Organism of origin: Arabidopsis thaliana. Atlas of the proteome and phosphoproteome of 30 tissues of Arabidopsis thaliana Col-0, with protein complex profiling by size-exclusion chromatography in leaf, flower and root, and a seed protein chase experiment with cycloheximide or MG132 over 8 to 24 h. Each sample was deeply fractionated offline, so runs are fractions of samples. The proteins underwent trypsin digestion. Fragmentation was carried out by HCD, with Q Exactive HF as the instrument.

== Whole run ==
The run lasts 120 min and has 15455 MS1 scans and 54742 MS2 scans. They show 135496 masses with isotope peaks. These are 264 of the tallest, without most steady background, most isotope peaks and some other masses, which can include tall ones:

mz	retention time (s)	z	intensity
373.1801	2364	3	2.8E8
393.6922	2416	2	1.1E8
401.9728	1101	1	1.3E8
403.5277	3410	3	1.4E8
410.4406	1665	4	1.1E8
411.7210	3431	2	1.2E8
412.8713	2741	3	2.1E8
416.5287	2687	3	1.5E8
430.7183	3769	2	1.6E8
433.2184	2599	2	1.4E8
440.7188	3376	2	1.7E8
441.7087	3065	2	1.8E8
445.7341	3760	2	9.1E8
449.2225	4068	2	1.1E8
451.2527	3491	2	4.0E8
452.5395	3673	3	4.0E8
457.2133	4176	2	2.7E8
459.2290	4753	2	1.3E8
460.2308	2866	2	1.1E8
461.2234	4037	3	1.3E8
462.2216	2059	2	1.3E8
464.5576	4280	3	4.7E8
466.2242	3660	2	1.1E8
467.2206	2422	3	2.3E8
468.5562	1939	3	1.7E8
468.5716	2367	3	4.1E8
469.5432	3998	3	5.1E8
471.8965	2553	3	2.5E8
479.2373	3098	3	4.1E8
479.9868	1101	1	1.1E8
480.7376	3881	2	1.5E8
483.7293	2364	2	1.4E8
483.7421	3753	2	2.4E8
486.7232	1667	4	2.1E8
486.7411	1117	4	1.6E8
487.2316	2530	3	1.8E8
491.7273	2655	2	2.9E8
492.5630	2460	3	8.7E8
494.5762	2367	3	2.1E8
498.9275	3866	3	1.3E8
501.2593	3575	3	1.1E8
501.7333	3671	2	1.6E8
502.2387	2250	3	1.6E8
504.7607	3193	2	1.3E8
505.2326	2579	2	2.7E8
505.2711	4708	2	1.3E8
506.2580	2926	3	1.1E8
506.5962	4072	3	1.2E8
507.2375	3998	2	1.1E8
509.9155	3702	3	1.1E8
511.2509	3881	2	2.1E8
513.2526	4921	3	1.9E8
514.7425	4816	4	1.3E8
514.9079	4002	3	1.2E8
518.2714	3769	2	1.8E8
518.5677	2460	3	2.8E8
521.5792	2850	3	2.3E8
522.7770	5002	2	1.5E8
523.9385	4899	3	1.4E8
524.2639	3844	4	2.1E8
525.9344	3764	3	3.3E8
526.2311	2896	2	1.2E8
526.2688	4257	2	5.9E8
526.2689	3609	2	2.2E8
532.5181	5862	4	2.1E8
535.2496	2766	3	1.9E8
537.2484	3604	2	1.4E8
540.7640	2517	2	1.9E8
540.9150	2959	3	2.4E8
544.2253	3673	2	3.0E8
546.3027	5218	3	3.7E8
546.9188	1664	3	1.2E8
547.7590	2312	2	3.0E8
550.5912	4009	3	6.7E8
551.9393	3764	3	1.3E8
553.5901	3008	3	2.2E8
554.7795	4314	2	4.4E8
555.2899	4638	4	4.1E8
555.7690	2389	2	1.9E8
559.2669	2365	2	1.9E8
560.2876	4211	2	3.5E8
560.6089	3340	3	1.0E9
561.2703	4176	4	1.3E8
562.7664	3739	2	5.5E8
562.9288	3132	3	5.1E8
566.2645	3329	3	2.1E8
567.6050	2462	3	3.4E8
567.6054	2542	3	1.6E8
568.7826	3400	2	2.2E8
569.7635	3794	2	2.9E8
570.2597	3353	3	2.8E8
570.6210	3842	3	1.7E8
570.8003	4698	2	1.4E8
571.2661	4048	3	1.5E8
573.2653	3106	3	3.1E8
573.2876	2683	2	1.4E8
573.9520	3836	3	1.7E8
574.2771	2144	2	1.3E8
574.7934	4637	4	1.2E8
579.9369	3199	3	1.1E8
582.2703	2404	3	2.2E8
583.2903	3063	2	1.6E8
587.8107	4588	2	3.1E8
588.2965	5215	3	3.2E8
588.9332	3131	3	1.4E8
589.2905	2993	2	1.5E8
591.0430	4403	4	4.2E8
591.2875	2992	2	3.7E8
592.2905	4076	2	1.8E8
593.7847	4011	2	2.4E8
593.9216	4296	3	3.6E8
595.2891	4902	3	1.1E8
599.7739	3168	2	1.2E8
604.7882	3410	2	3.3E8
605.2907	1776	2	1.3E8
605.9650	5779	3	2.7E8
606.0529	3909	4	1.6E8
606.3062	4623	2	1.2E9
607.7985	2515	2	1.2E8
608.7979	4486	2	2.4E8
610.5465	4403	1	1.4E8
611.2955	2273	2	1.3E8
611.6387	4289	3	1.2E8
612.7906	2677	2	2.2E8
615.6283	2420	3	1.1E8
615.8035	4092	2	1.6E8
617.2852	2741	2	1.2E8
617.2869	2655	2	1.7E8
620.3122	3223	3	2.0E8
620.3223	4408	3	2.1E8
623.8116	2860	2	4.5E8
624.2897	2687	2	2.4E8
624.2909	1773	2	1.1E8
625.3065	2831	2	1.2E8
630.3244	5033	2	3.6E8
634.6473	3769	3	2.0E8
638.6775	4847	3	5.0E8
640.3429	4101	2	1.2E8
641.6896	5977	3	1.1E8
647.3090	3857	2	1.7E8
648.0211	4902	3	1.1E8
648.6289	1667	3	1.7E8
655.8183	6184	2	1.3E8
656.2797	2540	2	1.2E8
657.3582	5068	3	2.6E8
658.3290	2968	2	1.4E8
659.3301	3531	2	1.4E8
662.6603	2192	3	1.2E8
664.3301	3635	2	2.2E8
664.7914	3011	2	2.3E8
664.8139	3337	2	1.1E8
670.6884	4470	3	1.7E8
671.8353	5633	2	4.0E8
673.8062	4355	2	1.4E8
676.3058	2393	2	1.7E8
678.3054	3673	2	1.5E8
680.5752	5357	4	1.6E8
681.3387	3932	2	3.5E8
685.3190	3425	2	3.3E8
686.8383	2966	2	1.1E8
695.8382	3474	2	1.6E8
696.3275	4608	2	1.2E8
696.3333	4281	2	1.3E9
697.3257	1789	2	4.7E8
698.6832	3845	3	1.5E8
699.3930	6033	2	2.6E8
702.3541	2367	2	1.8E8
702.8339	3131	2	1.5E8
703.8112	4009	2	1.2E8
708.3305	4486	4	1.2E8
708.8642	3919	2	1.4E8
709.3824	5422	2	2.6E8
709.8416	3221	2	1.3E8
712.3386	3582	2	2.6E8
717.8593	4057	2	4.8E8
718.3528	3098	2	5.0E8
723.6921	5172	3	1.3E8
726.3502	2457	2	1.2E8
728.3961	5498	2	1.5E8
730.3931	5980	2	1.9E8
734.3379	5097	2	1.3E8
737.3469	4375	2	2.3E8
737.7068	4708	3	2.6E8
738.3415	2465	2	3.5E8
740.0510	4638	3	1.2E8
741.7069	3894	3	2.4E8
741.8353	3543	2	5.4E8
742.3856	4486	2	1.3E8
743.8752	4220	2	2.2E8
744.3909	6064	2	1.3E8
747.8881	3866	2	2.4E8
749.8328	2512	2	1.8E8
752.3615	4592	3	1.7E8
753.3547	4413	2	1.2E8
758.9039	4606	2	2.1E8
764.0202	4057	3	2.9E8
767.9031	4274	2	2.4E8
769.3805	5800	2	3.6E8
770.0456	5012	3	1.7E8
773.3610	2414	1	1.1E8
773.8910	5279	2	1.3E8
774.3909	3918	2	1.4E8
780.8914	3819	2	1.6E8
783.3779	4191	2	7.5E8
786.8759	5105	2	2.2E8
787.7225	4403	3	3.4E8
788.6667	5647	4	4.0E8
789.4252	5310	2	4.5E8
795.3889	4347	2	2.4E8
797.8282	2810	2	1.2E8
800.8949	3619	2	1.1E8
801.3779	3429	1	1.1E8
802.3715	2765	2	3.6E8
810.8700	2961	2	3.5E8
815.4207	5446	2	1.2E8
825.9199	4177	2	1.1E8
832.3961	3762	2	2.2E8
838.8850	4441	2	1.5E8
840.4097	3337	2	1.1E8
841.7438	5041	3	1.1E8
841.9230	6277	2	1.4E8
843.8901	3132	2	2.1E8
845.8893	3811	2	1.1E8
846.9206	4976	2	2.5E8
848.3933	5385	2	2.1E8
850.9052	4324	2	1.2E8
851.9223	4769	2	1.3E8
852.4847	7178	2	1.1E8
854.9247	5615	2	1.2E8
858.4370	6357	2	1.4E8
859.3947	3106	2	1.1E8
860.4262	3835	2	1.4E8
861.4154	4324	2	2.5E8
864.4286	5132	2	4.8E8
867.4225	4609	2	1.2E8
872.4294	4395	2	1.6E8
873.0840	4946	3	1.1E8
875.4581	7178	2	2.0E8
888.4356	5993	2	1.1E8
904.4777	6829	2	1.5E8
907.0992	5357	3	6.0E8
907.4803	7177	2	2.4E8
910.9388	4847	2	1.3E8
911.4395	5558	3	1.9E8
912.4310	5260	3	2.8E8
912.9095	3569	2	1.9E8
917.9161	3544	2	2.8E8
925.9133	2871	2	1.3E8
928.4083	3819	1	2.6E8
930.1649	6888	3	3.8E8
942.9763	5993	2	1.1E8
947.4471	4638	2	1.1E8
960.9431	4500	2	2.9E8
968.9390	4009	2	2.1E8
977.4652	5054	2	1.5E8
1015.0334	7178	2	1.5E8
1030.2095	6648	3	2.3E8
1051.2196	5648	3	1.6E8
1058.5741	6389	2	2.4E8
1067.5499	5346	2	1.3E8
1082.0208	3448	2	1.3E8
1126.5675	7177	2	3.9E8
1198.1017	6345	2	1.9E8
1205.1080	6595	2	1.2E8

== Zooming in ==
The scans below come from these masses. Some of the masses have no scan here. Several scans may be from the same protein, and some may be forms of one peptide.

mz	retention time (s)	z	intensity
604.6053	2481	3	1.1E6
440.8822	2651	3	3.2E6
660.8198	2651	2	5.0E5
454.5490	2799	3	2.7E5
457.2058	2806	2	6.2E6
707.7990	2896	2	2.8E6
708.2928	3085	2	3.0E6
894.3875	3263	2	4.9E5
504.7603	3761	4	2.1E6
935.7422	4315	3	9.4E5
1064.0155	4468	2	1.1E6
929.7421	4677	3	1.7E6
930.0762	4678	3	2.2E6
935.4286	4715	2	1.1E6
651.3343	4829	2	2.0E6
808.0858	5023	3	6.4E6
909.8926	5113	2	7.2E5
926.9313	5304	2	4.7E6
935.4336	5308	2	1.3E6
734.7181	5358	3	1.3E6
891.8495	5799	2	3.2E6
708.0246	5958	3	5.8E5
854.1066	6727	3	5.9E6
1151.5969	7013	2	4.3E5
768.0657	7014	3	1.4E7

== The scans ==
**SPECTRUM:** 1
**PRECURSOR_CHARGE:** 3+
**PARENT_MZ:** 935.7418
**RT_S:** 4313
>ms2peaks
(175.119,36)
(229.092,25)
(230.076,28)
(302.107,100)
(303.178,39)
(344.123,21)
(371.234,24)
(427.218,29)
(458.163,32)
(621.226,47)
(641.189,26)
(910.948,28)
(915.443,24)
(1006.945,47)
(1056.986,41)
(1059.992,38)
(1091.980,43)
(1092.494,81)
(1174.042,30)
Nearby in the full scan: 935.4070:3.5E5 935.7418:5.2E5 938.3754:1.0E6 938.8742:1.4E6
Assigned peaks: 175.119 y1 +R; 1006.945 y18(2+); 230.076 b2 +DN; 344.123 b3 +N; 458.163 b4 +N; 621.226 b5 +Y
Putative peptide: DNNNYAVETADNGSFREPAMM[+15.9949]IGDR selected as M+2
Conf.: 45%
Also possible: DNNNYAVETADNGSFREPAM[+15.9949]MIGDR selected as M+2 (prob. 40%)
The site of the modification is ambiguous.

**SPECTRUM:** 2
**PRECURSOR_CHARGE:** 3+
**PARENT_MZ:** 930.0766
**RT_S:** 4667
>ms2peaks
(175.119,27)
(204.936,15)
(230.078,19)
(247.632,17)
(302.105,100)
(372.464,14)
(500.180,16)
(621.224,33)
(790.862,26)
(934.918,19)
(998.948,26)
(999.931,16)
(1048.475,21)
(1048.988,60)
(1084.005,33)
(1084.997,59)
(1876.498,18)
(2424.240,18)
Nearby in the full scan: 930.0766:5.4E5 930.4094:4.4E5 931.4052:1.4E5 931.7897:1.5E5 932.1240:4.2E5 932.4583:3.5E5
Assigned peaks: 175.119 y1 +R; 790.862 y14(2+); 998.948 y18(2+); 1048.475 y19(2+) +V; 1084.005 y20(2+) +A; 230.078 b2 +DN; 621.224 b5 +NNY
Putative peptide: DNNNYAVETADNGSFREPAMMIGDR selected as M+1
Conf.: 90%

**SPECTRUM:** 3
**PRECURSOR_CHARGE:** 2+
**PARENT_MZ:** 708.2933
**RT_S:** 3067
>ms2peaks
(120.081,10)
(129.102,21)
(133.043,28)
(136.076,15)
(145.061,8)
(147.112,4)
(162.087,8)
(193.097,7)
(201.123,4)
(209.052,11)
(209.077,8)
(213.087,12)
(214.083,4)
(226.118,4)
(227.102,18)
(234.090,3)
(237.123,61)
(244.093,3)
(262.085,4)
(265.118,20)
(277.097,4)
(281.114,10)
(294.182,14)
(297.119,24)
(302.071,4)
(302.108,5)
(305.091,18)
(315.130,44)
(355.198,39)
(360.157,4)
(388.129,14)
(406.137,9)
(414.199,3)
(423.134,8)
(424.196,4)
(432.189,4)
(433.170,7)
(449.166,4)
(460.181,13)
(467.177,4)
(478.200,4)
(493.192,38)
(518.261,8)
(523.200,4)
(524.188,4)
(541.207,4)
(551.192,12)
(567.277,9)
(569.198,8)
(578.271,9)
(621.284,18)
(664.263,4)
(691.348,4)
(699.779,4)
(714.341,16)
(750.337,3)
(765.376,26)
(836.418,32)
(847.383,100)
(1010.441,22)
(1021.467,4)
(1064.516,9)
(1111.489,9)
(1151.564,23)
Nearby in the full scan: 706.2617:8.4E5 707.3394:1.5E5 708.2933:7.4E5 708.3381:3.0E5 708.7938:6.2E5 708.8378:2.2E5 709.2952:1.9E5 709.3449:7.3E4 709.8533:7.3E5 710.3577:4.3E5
Assigned peaks: 281.114 y2 +FN[+0.9840]; 493.192 y4 +PD; 621.284 y5 +K; 750.337 y6 +E; 847.383 y7 +P; 424.196 y7(2+); 1010.441 y8 +Y; 1111.489 y9 +T; 145.061 b2 +SG; 305.091 b3 +C[+57.0215]; 406.137 b4 +T; 569.198 b5 +Y; 388.129 b4-H2O; 551.192 b5-H2O; 277.097 a3; 541.207 a5; 699.779 p-NH3(2+); 355.198 PEK internal; 360.157 PDF internal; 518.261 YPEK internal; 567.277 PEKPD internal; 714.341 PEKPDF internal; 120.081 F immonium; 133.043 C(cam) immonium; 136.076 Y immonium
Putative peptide: SGC[+57.0215]TYPEKPDFN[+0.9840]
Conf.: 99%

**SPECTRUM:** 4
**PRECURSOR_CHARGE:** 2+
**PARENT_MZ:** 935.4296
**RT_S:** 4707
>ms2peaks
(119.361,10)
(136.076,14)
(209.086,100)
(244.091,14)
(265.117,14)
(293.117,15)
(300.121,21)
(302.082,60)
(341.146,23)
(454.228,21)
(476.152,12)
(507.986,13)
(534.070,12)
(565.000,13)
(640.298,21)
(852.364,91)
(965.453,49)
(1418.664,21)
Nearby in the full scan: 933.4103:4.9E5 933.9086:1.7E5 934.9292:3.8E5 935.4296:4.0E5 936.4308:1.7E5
Assigned peaks: 640.298 y5; 852.364 y7 +PD; 965.453 y8 +L; 1418.664 y12; 293.117 b2 +EY; 265.117 a2; 244.091 NE internal; 341.146 PNE internal; 454.228 PNEI internal; 136.076 Y immonium
Putative peptide: EYASPNEILPDGFM[+15.9949]NR selected as M+1
Conf.: 90%

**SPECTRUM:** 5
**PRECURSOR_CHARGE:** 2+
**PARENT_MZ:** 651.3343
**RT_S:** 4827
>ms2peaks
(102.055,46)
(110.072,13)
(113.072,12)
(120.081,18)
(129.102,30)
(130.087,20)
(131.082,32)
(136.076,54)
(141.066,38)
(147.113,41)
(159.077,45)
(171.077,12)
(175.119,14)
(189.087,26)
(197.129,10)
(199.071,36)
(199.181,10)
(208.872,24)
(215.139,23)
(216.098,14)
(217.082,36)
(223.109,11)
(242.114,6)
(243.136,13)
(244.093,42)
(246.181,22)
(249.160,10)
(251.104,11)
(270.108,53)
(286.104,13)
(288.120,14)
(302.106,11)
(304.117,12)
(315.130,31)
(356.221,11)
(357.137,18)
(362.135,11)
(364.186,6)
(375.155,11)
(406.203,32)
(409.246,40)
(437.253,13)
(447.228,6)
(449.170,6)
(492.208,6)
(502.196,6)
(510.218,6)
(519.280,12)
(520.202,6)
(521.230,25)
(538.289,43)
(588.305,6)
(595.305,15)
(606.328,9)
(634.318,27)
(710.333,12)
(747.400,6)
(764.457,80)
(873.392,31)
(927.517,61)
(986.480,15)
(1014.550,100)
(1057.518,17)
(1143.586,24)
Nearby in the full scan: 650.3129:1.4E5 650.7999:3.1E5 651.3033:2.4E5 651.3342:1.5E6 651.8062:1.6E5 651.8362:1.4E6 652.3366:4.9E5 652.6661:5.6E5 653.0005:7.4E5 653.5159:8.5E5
Assigned peaks: 147.113 y1 +K; 246.181 y2 +V; 409.246 y3 +Y; 538.289 y4 +E; 764.457 y6 +IL; 927.517 y7 +Y; 1014.550 y8 +S; 1143.586 y9 +E; 159.077 b2 +AS; 288.120 b3 +E; 375.155 b4 +S; 129.102 y1-H2O; 130.087 y1-NH3; 141.066 b2-H2O; 270.108 b3-H2O; 357.137 b4-H2O; 520.202 b5-H2O; 131.082 a2; 189.087 SE-CO internal; 199.071 SE-H2O internal; 215.139 LE-CO internal; 217.082 SE internal; 223.109 SY-CO internal; 243.136 LE internal; 251.104 SY internal; 286.104 SES-H2O internal; 304.117 SES internal; 356.221 ILE internal; 364.186 SYI internal; 519.280 YILE internal; 102.055 E immonium; 136.076 Y immonium
Putative peptide: ASESYILEYVK
Conf.: 99%

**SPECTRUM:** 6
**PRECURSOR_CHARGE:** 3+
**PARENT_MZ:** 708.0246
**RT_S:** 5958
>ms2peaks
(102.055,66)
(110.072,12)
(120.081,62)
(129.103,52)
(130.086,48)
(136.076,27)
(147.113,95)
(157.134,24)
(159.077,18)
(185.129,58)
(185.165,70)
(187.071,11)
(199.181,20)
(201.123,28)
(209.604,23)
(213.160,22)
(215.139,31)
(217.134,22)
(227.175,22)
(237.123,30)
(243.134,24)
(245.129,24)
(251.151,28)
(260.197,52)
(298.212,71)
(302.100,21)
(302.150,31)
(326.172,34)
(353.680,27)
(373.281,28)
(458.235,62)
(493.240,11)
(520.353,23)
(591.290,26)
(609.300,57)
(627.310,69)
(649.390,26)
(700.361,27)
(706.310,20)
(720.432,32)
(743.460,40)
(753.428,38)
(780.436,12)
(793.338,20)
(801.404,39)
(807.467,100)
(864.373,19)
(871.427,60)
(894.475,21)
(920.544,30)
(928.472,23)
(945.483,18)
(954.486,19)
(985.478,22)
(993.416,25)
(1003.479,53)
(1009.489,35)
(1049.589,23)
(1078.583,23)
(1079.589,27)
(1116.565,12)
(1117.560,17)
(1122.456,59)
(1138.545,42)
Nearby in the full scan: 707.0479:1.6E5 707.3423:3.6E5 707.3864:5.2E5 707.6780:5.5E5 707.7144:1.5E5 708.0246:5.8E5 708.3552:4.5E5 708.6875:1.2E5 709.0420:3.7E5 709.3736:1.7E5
Assigned peaks: 147.113 y1 +K; 260.197 y2 +I; 373.281 y3 +L; 520.353 y4 +F; 649.390 y5 +E; 780.436 y6 +M; 894.475 y7 +N; 1138.545 y9 +EN[+0.9840]; 251.151 b2 +LH; 627.310 b6; 871.427 b8 +PF; 129.103 y1-H2O; 130.086 y1-NH3; 609.300 b6-H2O; 353.680 b7-H2O(2+); 793.338 b14-NH3(2+); 102.055 E immonium; 110.072 H immonium; 120.081 F immonium
Putative peptide: LHSSTTPFLEN[+0.9840]NMEFLIK
Conf.: 95%

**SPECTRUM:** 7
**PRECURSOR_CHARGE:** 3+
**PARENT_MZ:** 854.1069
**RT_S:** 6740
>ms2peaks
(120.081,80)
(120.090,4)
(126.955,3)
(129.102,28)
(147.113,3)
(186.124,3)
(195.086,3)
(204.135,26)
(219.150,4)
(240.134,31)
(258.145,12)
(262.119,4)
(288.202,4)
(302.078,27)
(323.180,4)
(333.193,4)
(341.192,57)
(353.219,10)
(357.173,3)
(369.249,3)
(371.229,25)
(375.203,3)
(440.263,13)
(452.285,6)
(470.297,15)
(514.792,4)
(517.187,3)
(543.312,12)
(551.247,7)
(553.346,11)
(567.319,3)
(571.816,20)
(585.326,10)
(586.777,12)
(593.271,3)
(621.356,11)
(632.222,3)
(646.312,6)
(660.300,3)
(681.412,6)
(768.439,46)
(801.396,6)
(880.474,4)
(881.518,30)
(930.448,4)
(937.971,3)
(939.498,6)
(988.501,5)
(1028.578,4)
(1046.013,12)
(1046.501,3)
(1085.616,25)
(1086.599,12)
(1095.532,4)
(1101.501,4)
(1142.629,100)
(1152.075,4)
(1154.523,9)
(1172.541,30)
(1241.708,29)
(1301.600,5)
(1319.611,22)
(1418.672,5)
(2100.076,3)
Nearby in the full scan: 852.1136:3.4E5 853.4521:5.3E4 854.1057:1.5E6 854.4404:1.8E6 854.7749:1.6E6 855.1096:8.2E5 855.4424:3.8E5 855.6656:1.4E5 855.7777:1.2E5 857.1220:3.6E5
Assigned peaks: 147.113 y1 +K; 204.135 y2 +G; 341.192 y3 +H; 440.263 y4 +V; 553.346 y5 +L; 681.412 y6 +Q; 768.439 y7 +S; 881.518 y8 +L; 1028.578 y9 +F; 514.792 y9(2+); 1085.616 y10 +G; 543.312 y10(2+); 1142.629 y11 +G; 571.816 y11(2+); 1241.708 y12 +V; 621.356 y12(2+); 880.474 y18(2+); 937.971 y19(2+) +N[+0.9840]; 988.501 y20(2+) +T; 1046.013 y21(2+) +D; 1095.532 y22(2+) +V; 1152.075 y23(2+) +L; 258.145 b2 +EK; 371.229 b3 +L; 470.297 b4 +V; 585.326 b5 +D; 801.396 b7 +TN[+0.9840]; 1101.501 b11; 551.247 b11(2+); 1172.541 b12 +A; 586.777 b12(2+); 1319.611 b13 +F; 660.300 b13(2+); 1418.672 b14 +V; 129.102 y1-H2O; 186.124 y2-H2O; 323.180 y3-H2O; 240.134 b2-H2O; 353.219 b3-H2O; 452.285 b4-H2O; 567.319 b5-H2O; 1154.523 b12-H2O; 1301.600 b13-H2O; 195.086 HG internal; 262.119 GGF internal; 375.203 AFVG internal; 120.081 F immonium
Putative peptide: EKLVDTN[+0.9840]GAGDAFVGGFLSQLVHGK
Conf.: 99%

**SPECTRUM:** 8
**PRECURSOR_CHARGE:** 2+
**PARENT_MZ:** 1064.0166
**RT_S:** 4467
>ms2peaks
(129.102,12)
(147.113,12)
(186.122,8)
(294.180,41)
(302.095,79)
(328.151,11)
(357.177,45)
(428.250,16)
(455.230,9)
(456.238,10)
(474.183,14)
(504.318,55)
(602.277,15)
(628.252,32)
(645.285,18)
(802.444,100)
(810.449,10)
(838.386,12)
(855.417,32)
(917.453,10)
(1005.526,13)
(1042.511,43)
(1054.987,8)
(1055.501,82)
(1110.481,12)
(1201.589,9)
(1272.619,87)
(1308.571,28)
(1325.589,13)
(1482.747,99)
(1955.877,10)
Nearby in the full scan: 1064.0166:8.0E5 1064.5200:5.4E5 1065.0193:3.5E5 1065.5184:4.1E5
Assigned peaks: none
Putative peptide: unassigned

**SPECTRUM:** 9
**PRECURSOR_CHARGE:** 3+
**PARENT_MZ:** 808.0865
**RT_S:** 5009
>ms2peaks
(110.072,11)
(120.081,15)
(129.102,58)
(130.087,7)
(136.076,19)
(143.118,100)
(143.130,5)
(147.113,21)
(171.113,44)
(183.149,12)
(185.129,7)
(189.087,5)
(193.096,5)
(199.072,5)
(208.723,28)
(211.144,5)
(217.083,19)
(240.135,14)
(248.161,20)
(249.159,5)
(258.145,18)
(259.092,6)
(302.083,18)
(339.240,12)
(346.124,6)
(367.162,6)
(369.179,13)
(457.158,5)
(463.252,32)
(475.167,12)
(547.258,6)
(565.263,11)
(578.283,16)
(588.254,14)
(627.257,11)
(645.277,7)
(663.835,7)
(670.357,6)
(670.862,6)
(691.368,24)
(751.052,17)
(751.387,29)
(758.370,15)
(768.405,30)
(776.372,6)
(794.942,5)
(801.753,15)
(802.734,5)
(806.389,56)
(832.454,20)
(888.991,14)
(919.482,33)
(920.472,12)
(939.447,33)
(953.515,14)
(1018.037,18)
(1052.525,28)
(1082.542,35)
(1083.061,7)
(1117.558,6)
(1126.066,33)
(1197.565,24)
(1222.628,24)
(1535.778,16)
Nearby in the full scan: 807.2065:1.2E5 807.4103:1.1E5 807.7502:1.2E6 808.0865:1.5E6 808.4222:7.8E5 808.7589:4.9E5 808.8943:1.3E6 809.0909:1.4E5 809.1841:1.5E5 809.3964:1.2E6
Assigned peaks: 147.113 y1 +K; 248.161 y2 +T; 463.252 y4 +SQ; 578.283 y5 +D; 691.368 y6 +L; 806.389 y7 +D; 919.482 y8 +I; 1082.542 y9 +Y; 1197.565 y10 +D; 1535.778 y13 +PIK; 768.405 y13(2+); 832.454 y14(2+) +K; 888.991 y15(2+) +L; 953.515 y16(2+) +E; 1018.037 y17(2+) +E; 1126.066 y19(2+) +SE; 751.052 y19(3+); 171.113 b2 +GL; 258.145 b3 +S; 645.277 b6 +EEE; 758.370 b7 +L; 670.357 b12(2+); 129.102 y1-H2O; 130.087 y1-NH3; 1117.558 y19-NH3(2+); 240.135 b3-H2O; 369.179 b4-H2O; 627.257 b6-H2O; 143.118 a2; 801.753 p-H2O(3+); 183.149 PI-CO internal; 189.087 SE-CO internal; 199.072 SE-H2O internal; 211.144 PI internal; 217.083 SE internal; 259.092 EE internal; 339.240 LKP internal; 346.124 SEE internal; 475.167 SEEE internal; 136.076 Y immonium; 670.862 b12(2+)+i; 751.387 y19(3+)+i
Putative peptide: GLSEEELKPIKDYIDLDSQTK selected as M+1
Conf.: 99%

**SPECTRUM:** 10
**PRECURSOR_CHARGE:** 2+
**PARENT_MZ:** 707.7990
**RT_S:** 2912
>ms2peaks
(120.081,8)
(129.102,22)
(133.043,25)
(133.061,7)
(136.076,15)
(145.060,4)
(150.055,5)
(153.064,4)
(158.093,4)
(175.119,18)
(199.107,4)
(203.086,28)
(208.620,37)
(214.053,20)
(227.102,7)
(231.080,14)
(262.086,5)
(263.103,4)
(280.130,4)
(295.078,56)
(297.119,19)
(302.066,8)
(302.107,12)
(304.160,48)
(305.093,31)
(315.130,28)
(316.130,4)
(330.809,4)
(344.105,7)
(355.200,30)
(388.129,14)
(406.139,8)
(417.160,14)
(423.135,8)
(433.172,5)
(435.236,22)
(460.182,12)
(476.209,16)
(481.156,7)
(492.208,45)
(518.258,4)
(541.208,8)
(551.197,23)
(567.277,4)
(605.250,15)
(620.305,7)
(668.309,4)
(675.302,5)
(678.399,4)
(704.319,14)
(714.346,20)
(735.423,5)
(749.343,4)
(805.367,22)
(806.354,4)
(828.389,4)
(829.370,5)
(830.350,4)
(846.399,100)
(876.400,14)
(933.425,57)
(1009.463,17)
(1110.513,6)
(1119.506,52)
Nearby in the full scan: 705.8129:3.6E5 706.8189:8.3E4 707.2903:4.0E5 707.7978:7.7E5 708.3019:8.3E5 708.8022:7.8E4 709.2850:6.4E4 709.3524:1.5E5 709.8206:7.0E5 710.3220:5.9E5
Compared with scan 3, this peptide measures about 0.99 Da lighter. The peaks in common include that scan's b2, b3 and b4. Moved by the same mass: scan 3's y2 to 280.130, y4 to 492.208, y5 to 620.305, y6 to 749.343, y7 to 846.399.
Assigned peaks: 133.061 y1 +N; 280.130 y2 +F; 492.208 y4 +PD; 620.305 y5 +K; 749.343 y6 +E; 846.399 y7 +P; 1009.463 y8 +Y; 1110.513 y9 +T; 145.060 b2 +SG; 305.093 b3 +C[+57.0215]; 406.139 b4 +T; 263.103 y2-NH3; 828.389 y7-H2O; 829.370 y7-NH3; 388.129 b4-H2O; 551.197 b5-H2O; 355.200 PEK internal; 518.258 YPEK internal; 567.277 PEKPD internal; 714.346 PEKPDF internal; 120.081 F immonium; 133.043 C(cam) immonium; 136.076 Y immonium
Putative peptide: SGC[+57.0215]TYPEKPDFN
Conf.: 99%
Apparently also in the isolation window: M[+15.9949]M[+15.9949]WGATVEGDER/2 at m/z 707.29, with 175.119 y1; 295.078 b2; 304.160 y2; 476.209 y4; 481.156 b3; 605.250 y5; 704.319 y6; 805.367 y7; 933.425 y9; 1119.506 y10

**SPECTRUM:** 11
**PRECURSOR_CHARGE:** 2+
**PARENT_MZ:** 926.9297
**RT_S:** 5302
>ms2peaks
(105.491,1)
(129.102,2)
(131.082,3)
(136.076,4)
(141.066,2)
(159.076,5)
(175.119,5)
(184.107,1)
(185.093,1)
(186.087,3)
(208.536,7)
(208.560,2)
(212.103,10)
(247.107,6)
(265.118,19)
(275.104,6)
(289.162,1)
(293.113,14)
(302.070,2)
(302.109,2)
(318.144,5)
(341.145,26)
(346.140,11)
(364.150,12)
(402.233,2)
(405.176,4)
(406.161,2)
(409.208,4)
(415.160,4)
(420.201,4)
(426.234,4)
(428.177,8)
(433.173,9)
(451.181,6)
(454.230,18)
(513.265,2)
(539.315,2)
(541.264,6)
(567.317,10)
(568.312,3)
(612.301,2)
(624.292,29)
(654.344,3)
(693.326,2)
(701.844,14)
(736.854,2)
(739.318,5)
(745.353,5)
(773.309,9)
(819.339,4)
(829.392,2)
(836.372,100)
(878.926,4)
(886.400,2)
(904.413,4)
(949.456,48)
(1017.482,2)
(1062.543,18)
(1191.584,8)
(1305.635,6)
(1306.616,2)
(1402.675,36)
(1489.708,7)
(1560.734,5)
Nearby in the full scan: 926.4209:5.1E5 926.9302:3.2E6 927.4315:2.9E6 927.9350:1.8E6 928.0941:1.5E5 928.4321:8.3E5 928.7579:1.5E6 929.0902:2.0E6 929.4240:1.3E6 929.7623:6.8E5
Assigned peaks: 175.119 y1 +R; 289.162 y2 +N; 420.201 y3 +M; 624.292 y5 +GF; 739.318 y6 +D; 836.372 y7 +P; 949.456 y8 +L; 1062.543 y9 +I; 1191.584 y10 +E; 1305.635 y11 +N; 1402.675 y12 +P; 701.844 y12(2+); 1489.708 y13 +S; 745.353 y13(2+); 1560.734 y14 +A; 293.113 b2 +EY; 364.150 b3 +A; 451.181 b4 +S; 904.413 b8; 1017.482 b9 +L; 819.339 y7-NH3; 693.326 y12-NH3(2+); 275.104 b2-H2O; 346.140 b3-H2O; 433.173 b4-H2O; 773.309 b7-H2O; 886.400 b8-H2O; 265.118 a2; 131.082 AS-CO internal; 141.066 AS-H2O internal; 159.076 AS internal; 184.107 PN-CO internal; 185.093 SP internal; 212.103 PN internal; 341.145 PNE internal; 428.177 SPNE internal; 454.230 PNEI internal; 567.317 PNEIL internal; 136.076 Y immonium
Putative peptide: EYASPNEILPDGFMNR
Conf.: 99%

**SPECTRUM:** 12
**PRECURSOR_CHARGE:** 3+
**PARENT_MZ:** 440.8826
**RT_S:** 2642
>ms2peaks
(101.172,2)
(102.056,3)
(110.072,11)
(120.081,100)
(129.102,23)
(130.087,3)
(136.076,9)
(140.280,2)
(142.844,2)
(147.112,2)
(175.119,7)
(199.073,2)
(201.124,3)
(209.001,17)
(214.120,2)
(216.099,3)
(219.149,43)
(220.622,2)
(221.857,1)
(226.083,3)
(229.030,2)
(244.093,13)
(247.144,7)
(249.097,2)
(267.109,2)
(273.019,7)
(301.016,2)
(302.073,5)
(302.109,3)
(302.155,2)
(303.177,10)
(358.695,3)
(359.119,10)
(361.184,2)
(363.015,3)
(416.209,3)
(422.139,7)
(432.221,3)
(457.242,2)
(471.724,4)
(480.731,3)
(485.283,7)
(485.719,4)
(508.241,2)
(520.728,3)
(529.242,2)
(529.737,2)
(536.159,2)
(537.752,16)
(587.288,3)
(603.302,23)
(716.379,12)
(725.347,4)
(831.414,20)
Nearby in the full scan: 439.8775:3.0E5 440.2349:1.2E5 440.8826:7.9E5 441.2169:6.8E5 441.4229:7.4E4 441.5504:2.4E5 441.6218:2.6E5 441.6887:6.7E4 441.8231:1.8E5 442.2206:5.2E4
Assigned peaks: 175.119 y1 +R; 303.177 y2 +Q; 220.622 y3(2+) +H; 603.302 y4 +Y; 302.155 y4(2+); 716.379 y5 +I; 358.695 y5(2+); 831.414 y6 +D; 416.209 y6(2+); 480.731 y7(2+) +E; 537.752 y8(2+) +N; 587.288 y9(2+) +V; 247.144 b2 +FV; 361.184 b3 +N; 471.724 y7-H2O(2+); 529.242 y8-NH3(2+); 219.149 a2; 214.120 VN internal; 216.099 NE-CO internal; 226.083 NE-H2O internal; 244.093 NE internal; 359.119 NED internal; 102.056 E immonium; 110.072 H immonium; 120.081 F immonium; 136.076 Y immonium
Putative peptide: FVNEDIYHQR
Conf.: 99%

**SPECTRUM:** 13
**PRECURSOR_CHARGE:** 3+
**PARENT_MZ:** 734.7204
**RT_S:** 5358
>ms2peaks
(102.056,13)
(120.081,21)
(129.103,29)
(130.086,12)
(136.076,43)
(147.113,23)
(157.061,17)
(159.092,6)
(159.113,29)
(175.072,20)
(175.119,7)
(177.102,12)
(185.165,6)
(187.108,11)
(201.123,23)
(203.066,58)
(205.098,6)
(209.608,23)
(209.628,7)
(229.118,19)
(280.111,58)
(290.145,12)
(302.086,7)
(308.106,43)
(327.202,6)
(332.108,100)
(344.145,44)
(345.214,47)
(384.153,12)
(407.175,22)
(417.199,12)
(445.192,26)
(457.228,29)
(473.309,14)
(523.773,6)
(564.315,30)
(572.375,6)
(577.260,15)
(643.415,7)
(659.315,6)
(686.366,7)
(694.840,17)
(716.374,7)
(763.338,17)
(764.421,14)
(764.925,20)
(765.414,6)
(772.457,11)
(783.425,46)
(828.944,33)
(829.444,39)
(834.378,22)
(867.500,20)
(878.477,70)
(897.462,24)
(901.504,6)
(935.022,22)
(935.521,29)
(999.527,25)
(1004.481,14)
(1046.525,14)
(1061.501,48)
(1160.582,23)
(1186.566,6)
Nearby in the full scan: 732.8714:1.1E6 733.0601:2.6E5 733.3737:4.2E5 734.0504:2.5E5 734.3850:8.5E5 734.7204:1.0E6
Assigned peaks: 147.113 y1 +K; 345.214 y3 +PT; 473.309 y4 +K; 572.375 y5 +V; 643.415 y6 +A; 772.457 y7 +E; 901.504 y8 +E; 764.421 y13(2+); 828.944 y14(2+) +E; 878.477 y15(2+) +V; 935.022 y16(2+) +I; 203.066 b2 +SD; 332.108 b3 +E; 445.192 b4 +I; 1186.566 b10; 129.103 y1-H2O; 130.086 y1-NH3; 327.202 y3-H2O; 175.072 a2; 417.199 a4; 457.228 DEIV internal; 102.056 E immonium; 764.925 y13(2+)+i; 829.444 y14(2+)+i; 935.521 y16(2+)+i
Putative peptide: SDEIVEVREEIEEAVKPTK selected as M+2
Conf.: 99%

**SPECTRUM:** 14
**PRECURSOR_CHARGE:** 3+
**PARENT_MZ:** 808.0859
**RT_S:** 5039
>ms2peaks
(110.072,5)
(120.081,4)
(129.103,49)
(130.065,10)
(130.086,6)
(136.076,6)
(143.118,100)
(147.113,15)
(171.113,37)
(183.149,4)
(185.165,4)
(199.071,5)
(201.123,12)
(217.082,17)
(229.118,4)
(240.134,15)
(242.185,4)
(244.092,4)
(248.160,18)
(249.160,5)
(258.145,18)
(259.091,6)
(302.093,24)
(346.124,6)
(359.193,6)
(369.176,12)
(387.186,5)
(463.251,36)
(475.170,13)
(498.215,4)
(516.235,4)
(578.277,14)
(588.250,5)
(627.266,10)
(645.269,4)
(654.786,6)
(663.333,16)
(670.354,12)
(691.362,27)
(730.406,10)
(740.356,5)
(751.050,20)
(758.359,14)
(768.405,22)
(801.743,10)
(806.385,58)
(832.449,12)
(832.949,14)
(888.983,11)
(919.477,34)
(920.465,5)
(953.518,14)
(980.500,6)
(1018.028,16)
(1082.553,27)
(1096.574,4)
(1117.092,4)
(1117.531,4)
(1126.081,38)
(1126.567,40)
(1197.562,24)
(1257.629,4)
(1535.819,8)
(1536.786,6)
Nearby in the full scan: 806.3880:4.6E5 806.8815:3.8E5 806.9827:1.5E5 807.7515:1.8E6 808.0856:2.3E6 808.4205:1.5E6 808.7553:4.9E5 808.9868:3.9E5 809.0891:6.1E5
Assigned peaks: 147.113 y1 +K; 248.160 y2 +T; 463.251 y4 +SQ; 578.277 y5 +D; 691.362 y6 +L; 806.385 y7 +D; 919.477 y8 +I; 1082.553 y9 +Y; 1197.562 y10 +D; 663.333 y11(2+) +K; 1535.819 y13 +PI; 768.405 y13(2+); 832.449 y14(2+) +K; 888.983 y15(2+) +L; 953.518 y16(2+) +E; 1018.028 y17(2+) +E; 1126.081 y19(2+) +SE; 751.050 y19(3+); 171.113 b2 +GL; 258.145 b3 +S; 387.186 b4 +E; 516.235 b5 +E; 645.269 b6 +E; 758.359 b7 +L; 1096.574 b10 +KPI; 670.354 b12(2+) +KD; 129.103 y1-H2O; 130.086 y1-NH3; 359.193 y3-NH3; 240.134 b3-H2O; 369.176 b4-H2O; 498.215 b5-H2O; 627.266 b6-H2O; 740.356 b7-H2O; 143.118 a2; 801.743 p-H2O(3+); 199.071 SE-H2O internal; 201.123 LS internal; 217.082 SE internal; 229.118 ID internal; 242.185 LK internal; 259.091 EE internal; 346.124 SEE internal; 475.170 SEEE internal; 136.076 Y immonium; 832.949 y14(2+)+i
Putative peptide: GLSEEELKPIKDYIDLDSQTK selected as M+1
Conf.: 99%

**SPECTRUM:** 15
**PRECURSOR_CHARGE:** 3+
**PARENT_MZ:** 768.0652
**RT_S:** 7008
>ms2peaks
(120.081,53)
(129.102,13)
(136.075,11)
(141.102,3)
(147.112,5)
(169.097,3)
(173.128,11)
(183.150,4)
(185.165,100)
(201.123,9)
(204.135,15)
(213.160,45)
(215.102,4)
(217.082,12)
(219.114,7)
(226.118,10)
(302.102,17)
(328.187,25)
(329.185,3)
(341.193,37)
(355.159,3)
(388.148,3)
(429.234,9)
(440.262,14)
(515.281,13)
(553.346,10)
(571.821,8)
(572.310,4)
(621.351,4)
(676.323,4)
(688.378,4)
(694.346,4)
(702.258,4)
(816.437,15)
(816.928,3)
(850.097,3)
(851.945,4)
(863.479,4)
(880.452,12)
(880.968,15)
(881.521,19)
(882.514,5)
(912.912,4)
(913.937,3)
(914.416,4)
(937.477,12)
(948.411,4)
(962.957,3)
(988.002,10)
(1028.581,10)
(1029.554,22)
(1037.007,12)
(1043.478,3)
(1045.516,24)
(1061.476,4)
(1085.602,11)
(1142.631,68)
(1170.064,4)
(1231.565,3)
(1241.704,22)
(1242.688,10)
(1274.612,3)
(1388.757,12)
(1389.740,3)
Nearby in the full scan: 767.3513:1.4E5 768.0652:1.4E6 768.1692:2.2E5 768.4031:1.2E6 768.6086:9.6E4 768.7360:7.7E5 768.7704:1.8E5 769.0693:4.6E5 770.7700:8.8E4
Against scan 7, this peptide measures about 258.13 Da lighter. Shared peaks include that scan's y5, y8, y9, y10, y11, y11(2+), y12 and y12(2+). Moved by the same mass: scan 7's b12 to 914.416 (b10 here), b13 to 1061.476 (b11 here).
Assigned peaks: 147.112 y1 +K; 204.135 y2 +G; 341.193 y3 +H; 440.262 y4 +V; 553.346 y5 +L; 881.521 y8 +LSQ; 1028.581 y9 +F; 1085.602 y10 +G; 1142.631 y11 +G; 571.821 y11(2+); 1241.704 y12 +V; 621.351 y12(2+); 1388.757 y13 +F; 816.437 y16(2+) +GDA; 851.945 y17(2+) +A; 880.452 y18(2+) +G; 937.477 y19(2+) +N; 988.002 y20(2+) +T; 1045.516 y21(2+) +D; 213.160 b2 +LV; 328.187 b3 +D; 429.234 b4 +T; 914.416 b10; 1061.476 b11 +F; 1274.612 b14 +VGG; 129.102 y1-H2O; 1037.007 y21-NH3(2+); 1043.478 b11-H2O; 185.165 a2; 173.128 LS-CO internal; 201.123 LS internal; 215.102 VD internal; 217.082 DT internal; 219.114 AF internal; 388.148 DTNG internal; 120.081 F immonium
Putative peptide: LVDTNGAGDAFVGGFLSQLVHGK
Conf.: 99%

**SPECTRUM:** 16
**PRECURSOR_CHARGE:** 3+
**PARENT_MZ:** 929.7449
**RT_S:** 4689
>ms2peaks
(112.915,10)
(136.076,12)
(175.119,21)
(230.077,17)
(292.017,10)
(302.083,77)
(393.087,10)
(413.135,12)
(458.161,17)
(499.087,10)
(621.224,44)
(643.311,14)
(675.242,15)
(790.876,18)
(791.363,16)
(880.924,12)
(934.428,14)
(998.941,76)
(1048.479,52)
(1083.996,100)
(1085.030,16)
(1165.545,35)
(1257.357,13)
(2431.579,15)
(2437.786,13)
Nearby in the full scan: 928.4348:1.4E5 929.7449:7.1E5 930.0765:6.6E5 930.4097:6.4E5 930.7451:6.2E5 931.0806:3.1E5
Assigned peaks: 175.119 y1 +R; 790.876 y14(2+); 934.428 y17(2+) +TAD; 998.941 y18(2+) +E; 1048.479 y19(2+) +V; 1083.996 y20(2+) +A; 230.077 b2 +DN; 458.161 b4 +NN; 621.224 b5 +Y; 675.242 b6-NH3; 136.076 Y immonium
Putative peptide: DNNNYAVETADNGSFREPAMMIGDR
Conf.: 90%

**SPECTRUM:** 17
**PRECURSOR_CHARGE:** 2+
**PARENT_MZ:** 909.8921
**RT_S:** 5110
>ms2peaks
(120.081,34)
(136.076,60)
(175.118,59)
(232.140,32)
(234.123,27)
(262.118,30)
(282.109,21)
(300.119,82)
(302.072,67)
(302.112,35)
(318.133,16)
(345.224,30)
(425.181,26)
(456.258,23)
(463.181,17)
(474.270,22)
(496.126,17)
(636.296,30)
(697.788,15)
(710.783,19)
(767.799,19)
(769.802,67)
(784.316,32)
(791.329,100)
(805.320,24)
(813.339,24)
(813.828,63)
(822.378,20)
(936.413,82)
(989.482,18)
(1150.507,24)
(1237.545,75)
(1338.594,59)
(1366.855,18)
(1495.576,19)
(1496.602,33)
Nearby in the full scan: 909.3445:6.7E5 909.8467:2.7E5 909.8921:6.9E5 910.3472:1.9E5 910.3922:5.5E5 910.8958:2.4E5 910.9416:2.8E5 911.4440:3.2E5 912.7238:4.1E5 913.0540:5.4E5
Assigned peaks: 175.118 y1 +R; 636.296 y5; 822.378 y6 +W; 936.413 y7 +N; 1150.507 y9 +DV; 1237.545 y10 +S; 1338.594 y11 +T; 318.133 b3 +DTT; 300.119 b3-H2O; 463.181 b4-H2O; 136.076 Y immonium
Putative peptide: DTTYTSDVNWGC[+57.0215]MIR
Conf.: 50%
Also possible: DTTYTSDVNWGC[+57.0215]MLR (prob. 50%)
I/L variants: identical fragment masses.

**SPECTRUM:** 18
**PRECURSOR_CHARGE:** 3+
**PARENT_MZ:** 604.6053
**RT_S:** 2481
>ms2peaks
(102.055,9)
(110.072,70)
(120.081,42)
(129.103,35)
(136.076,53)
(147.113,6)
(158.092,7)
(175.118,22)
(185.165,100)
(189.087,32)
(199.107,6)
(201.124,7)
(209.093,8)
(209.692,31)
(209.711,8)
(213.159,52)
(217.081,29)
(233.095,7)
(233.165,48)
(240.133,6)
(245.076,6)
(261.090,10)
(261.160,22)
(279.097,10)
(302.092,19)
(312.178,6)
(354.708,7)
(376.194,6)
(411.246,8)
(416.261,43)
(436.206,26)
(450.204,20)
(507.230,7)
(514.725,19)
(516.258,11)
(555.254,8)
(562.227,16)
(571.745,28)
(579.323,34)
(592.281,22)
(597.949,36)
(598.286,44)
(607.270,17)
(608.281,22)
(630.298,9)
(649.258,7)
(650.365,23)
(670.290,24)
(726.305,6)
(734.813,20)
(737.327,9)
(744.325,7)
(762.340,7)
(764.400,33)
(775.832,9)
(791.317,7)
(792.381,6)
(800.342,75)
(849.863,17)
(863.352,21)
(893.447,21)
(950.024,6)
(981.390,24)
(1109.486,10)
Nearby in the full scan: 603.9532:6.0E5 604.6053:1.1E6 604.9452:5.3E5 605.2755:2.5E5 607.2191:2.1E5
Assigned peaks: 175.118 y1 +R; 376.194 y3 +NS; 507.230 y4 +M; 608.281 y5 +T; 737.327 y6 +E; 981.390 y8 +DE; 1109.486 y9 +K; 555.254 y9(2+); 670.290 y11(2+) +TE; 734.813 y12(2+) +E; 800.342 y13(2+) +M; 849.863 y14(2+) +V; 213.159 b2 +IV; 775.832 b13(2+); 158.092 y1-NH3; 726.305 y12-NH3(2+); 791.317 y13-H2O(2+); 185.165 a2; 102.055 E immonium
Putative peptide: IVMETEKDEETMNSR
Conf.: 90%

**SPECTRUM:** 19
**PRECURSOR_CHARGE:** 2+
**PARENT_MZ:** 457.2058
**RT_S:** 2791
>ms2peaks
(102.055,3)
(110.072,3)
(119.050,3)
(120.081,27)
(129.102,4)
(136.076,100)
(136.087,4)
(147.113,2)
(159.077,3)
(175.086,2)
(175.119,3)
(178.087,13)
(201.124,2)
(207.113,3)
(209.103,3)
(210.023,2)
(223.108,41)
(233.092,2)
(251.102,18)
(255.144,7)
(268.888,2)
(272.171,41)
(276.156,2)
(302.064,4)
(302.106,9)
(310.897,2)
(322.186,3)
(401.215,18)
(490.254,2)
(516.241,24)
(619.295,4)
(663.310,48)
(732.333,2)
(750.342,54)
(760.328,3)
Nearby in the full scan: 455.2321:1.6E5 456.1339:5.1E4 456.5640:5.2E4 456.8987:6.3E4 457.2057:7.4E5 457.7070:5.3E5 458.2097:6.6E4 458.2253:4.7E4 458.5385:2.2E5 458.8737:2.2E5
Assigned peaks: 175.119 y1 +R; 272.171 y2 +P; 401.215 y3 +E; 516.241 y4 +D; 663.310 y5 +F; 750.342 y6 +S; 251.102 b2 +YS; 255.144 y2-NH3; 732.333 y6-H2O; 233.092 b2-H2O; 223.108 a2; 102.055 E immonium; 120.081 F immonium; 136.076 Y immonium
Putative peptide: YSFDEPR
Conf.: 99%

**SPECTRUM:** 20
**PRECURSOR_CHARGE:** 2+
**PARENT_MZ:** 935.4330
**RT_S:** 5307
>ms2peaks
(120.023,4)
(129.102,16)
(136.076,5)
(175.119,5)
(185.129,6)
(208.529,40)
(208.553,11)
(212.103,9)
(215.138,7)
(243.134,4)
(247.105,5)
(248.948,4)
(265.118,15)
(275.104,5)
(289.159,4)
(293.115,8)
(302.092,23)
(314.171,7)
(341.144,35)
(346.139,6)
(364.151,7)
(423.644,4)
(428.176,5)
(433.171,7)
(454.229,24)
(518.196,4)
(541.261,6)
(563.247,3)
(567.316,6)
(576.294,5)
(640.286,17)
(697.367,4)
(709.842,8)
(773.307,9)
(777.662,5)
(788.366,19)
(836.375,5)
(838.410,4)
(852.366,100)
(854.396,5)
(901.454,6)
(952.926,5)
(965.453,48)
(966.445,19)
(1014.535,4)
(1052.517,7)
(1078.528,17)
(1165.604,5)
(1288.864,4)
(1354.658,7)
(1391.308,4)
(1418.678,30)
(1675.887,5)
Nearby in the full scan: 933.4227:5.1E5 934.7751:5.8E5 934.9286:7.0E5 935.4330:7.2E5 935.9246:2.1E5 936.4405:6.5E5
Assigned peaks: 175.119 y1 +R; 289.159 y2 +N; 640.286 y5 +GFM[+15.9949]; 852.366 y7 +PD; 965.453 y8 +L; 1078.528 y9 +I; 1418.678 y12 +PNE; 709.842 y12(2+); 293.115 b2 +EY; 364.151 b3 +A; 788.366 y7-CH4SO; 901.454 y8-CH4SO; 1014.535 y9-CH4SO; 275.104 b2-H2O; 346.139 b3-H2O; 433.171 b4-H2O; 773.307 b7-H2O; 265.118 a2; 212.103 PN internal; 215.138 EI-CO internal; 243.134 EI internal; 341.144 PNE internal; 428.176 SPNE internal; 454.229 PNEI internal; 567.316 PNEIL internal; 136.076 Y immonium
Putative peptide: EYASPNEILPDGFM[+15.9949]NR selected as M+1
Conf.: 99%

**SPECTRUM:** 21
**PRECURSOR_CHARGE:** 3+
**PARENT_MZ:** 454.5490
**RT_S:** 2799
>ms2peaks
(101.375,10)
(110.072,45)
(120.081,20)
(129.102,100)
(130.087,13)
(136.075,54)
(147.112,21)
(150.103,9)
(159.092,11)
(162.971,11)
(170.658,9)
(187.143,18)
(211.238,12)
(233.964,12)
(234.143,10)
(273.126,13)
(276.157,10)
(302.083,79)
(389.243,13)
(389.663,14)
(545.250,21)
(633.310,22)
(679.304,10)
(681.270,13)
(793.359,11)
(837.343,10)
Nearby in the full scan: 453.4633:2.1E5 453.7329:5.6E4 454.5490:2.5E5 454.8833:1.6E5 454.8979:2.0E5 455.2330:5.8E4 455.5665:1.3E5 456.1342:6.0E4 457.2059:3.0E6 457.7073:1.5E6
Assigned peaks: 147.112 y1 +K; 276.157 y2 +E; 389.243 y3 +I; 633.310 y5 +DE; 545.250 b4; 273.126 b4(2+); 129.102 y1-H2O; 130.087 y1-NH3; 159.092 W immonium
Putative peptide: SWRDPSDEIEK
Conf.: 95%

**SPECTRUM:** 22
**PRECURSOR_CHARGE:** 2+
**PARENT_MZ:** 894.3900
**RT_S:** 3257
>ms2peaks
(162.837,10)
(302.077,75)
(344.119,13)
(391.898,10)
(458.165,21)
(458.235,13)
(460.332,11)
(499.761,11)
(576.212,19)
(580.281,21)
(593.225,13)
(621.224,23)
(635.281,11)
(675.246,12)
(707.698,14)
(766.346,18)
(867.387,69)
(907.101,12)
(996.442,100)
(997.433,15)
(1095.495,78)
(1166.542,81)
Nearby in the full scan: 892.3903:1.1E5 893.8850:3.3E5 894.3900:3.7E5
Assigned peaks: 580.281 y5; 766.346 y7 +AD; 867.387 y8 +T; 996.442 y9 +E; 1095.495 y10 +V; 1166.542 y11 +A; 344.119 b3 +DNN; 458.165 b4 +N; 621.224 b5 +Y; 675.246 b6-NH3; 593.225 a5
Putative peptide: DNNNYAVETADNGSFR selected as M+1
Conf.: 99%

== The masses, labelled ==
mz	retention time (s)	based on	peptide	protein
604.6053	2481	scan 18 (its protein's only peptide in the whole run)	IVMETEKDEETMNSR	TRAF-type domain-containing protein (A0A384L4W9) (rests on one peptide)
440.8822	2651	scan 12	FVNEDIYHQR	ATXR3
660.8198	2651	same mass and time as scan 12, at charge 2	FVNEDIYHQR	ATXR3
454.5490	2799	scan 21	SWRDPSDEIEK	ATXR3
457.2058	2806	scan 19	YSFDEPR	OPS
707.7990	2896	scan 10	SGC[+57.0215]TYPEKPDFN	ADK1 (or a close relative)
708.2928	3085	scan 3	SGC[+57.0215]TYPEKPDFN[+0.9840]	ADK1 (or a close relative)
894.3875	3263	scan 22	DNNNYAVETADNGSFR selected as M+1	OPS
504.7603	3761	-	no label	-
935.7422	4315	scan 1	DNNNYAVETADNGSFREPAMM[+15.9949]IGDR selected as M+2 (site uncertain)	OPS
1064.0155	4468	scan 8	no label	-
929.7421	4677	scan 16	DNNNYAVETADNGSFREPAMMIGDR	OPS
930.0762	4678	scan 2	DNNNYAVETADNGSFREPAMMIGDR selected as M+1	OPS
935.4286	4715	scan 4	EYASPNEILPDGFM[+15.9949]NR selected as M+1	UGT71C2
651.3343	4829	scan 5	ASESYILEYVK	UGT71C2
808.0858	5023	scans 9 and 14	GLSEEELKPIKDYIDLDSQTK selected as M+1	OPS
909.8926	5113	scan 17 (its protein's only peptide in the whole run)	DTTYTSDVNWGC[+57.0215]MIR (I or L uncertain)	ATG4A (or a close relative) (rests on one peptide)
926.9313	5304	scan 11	EYASPNEILPDGFMNR	UGT71C2
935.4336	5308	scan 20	EYASPNEILPDGFM[+15.9949]NR selected as M+1	UGT71C2
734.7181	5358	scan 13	SDEIVEVREEIEEAVKPTK selected as M+2	OPS
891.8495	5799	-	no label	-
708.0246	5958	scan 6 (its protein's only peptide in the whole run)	LHSSTTPFLEN[+0.9840]NMEFLIK	TIF3H1 (rests on one peptide)
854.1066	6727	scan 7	EKLVDTN[+0.9840]GAGDAFVGGFLSQLVHGK	ADK1
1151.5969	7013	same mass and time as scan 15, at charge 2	LVDTNGAGDAFVGGFLSQLVHGK	ADK1
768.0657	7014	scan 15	LVDTNGAGDAFVGGFLSQLVHGK	ADK1

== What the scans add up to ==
- Scans 1, 2, 9, 13, 14, 16, 19 and 22: 5 peptides of Protein OCTOPUS (OPS, Q9SS80). These scans cover residues 220-259, 364-370 and 503-527 of its 685 residues.
- Scans 3, 7, 10 and 15: 3 peptides of Adenosine kinase 1 (ADK1, Q9SF85). These scans cover residues 289-313 and 333-344 of its 344 residues. 1 of the peptides could also come from a close relative.
- Scans 4, 5, 11 and 20: 2 peptides of UDP-glycosyltransferase 71C2 (UGT71C2, O82382). These scans cover residues 90-100 and 326-341 of its 474 residues.
- Scans 12 and 21: 2 peptides of Histone-lysine N-methyltransferase ATXR3 (ATXR3, O23372). These scans cover residues 225-235 and 284-293 of its 2335 residues.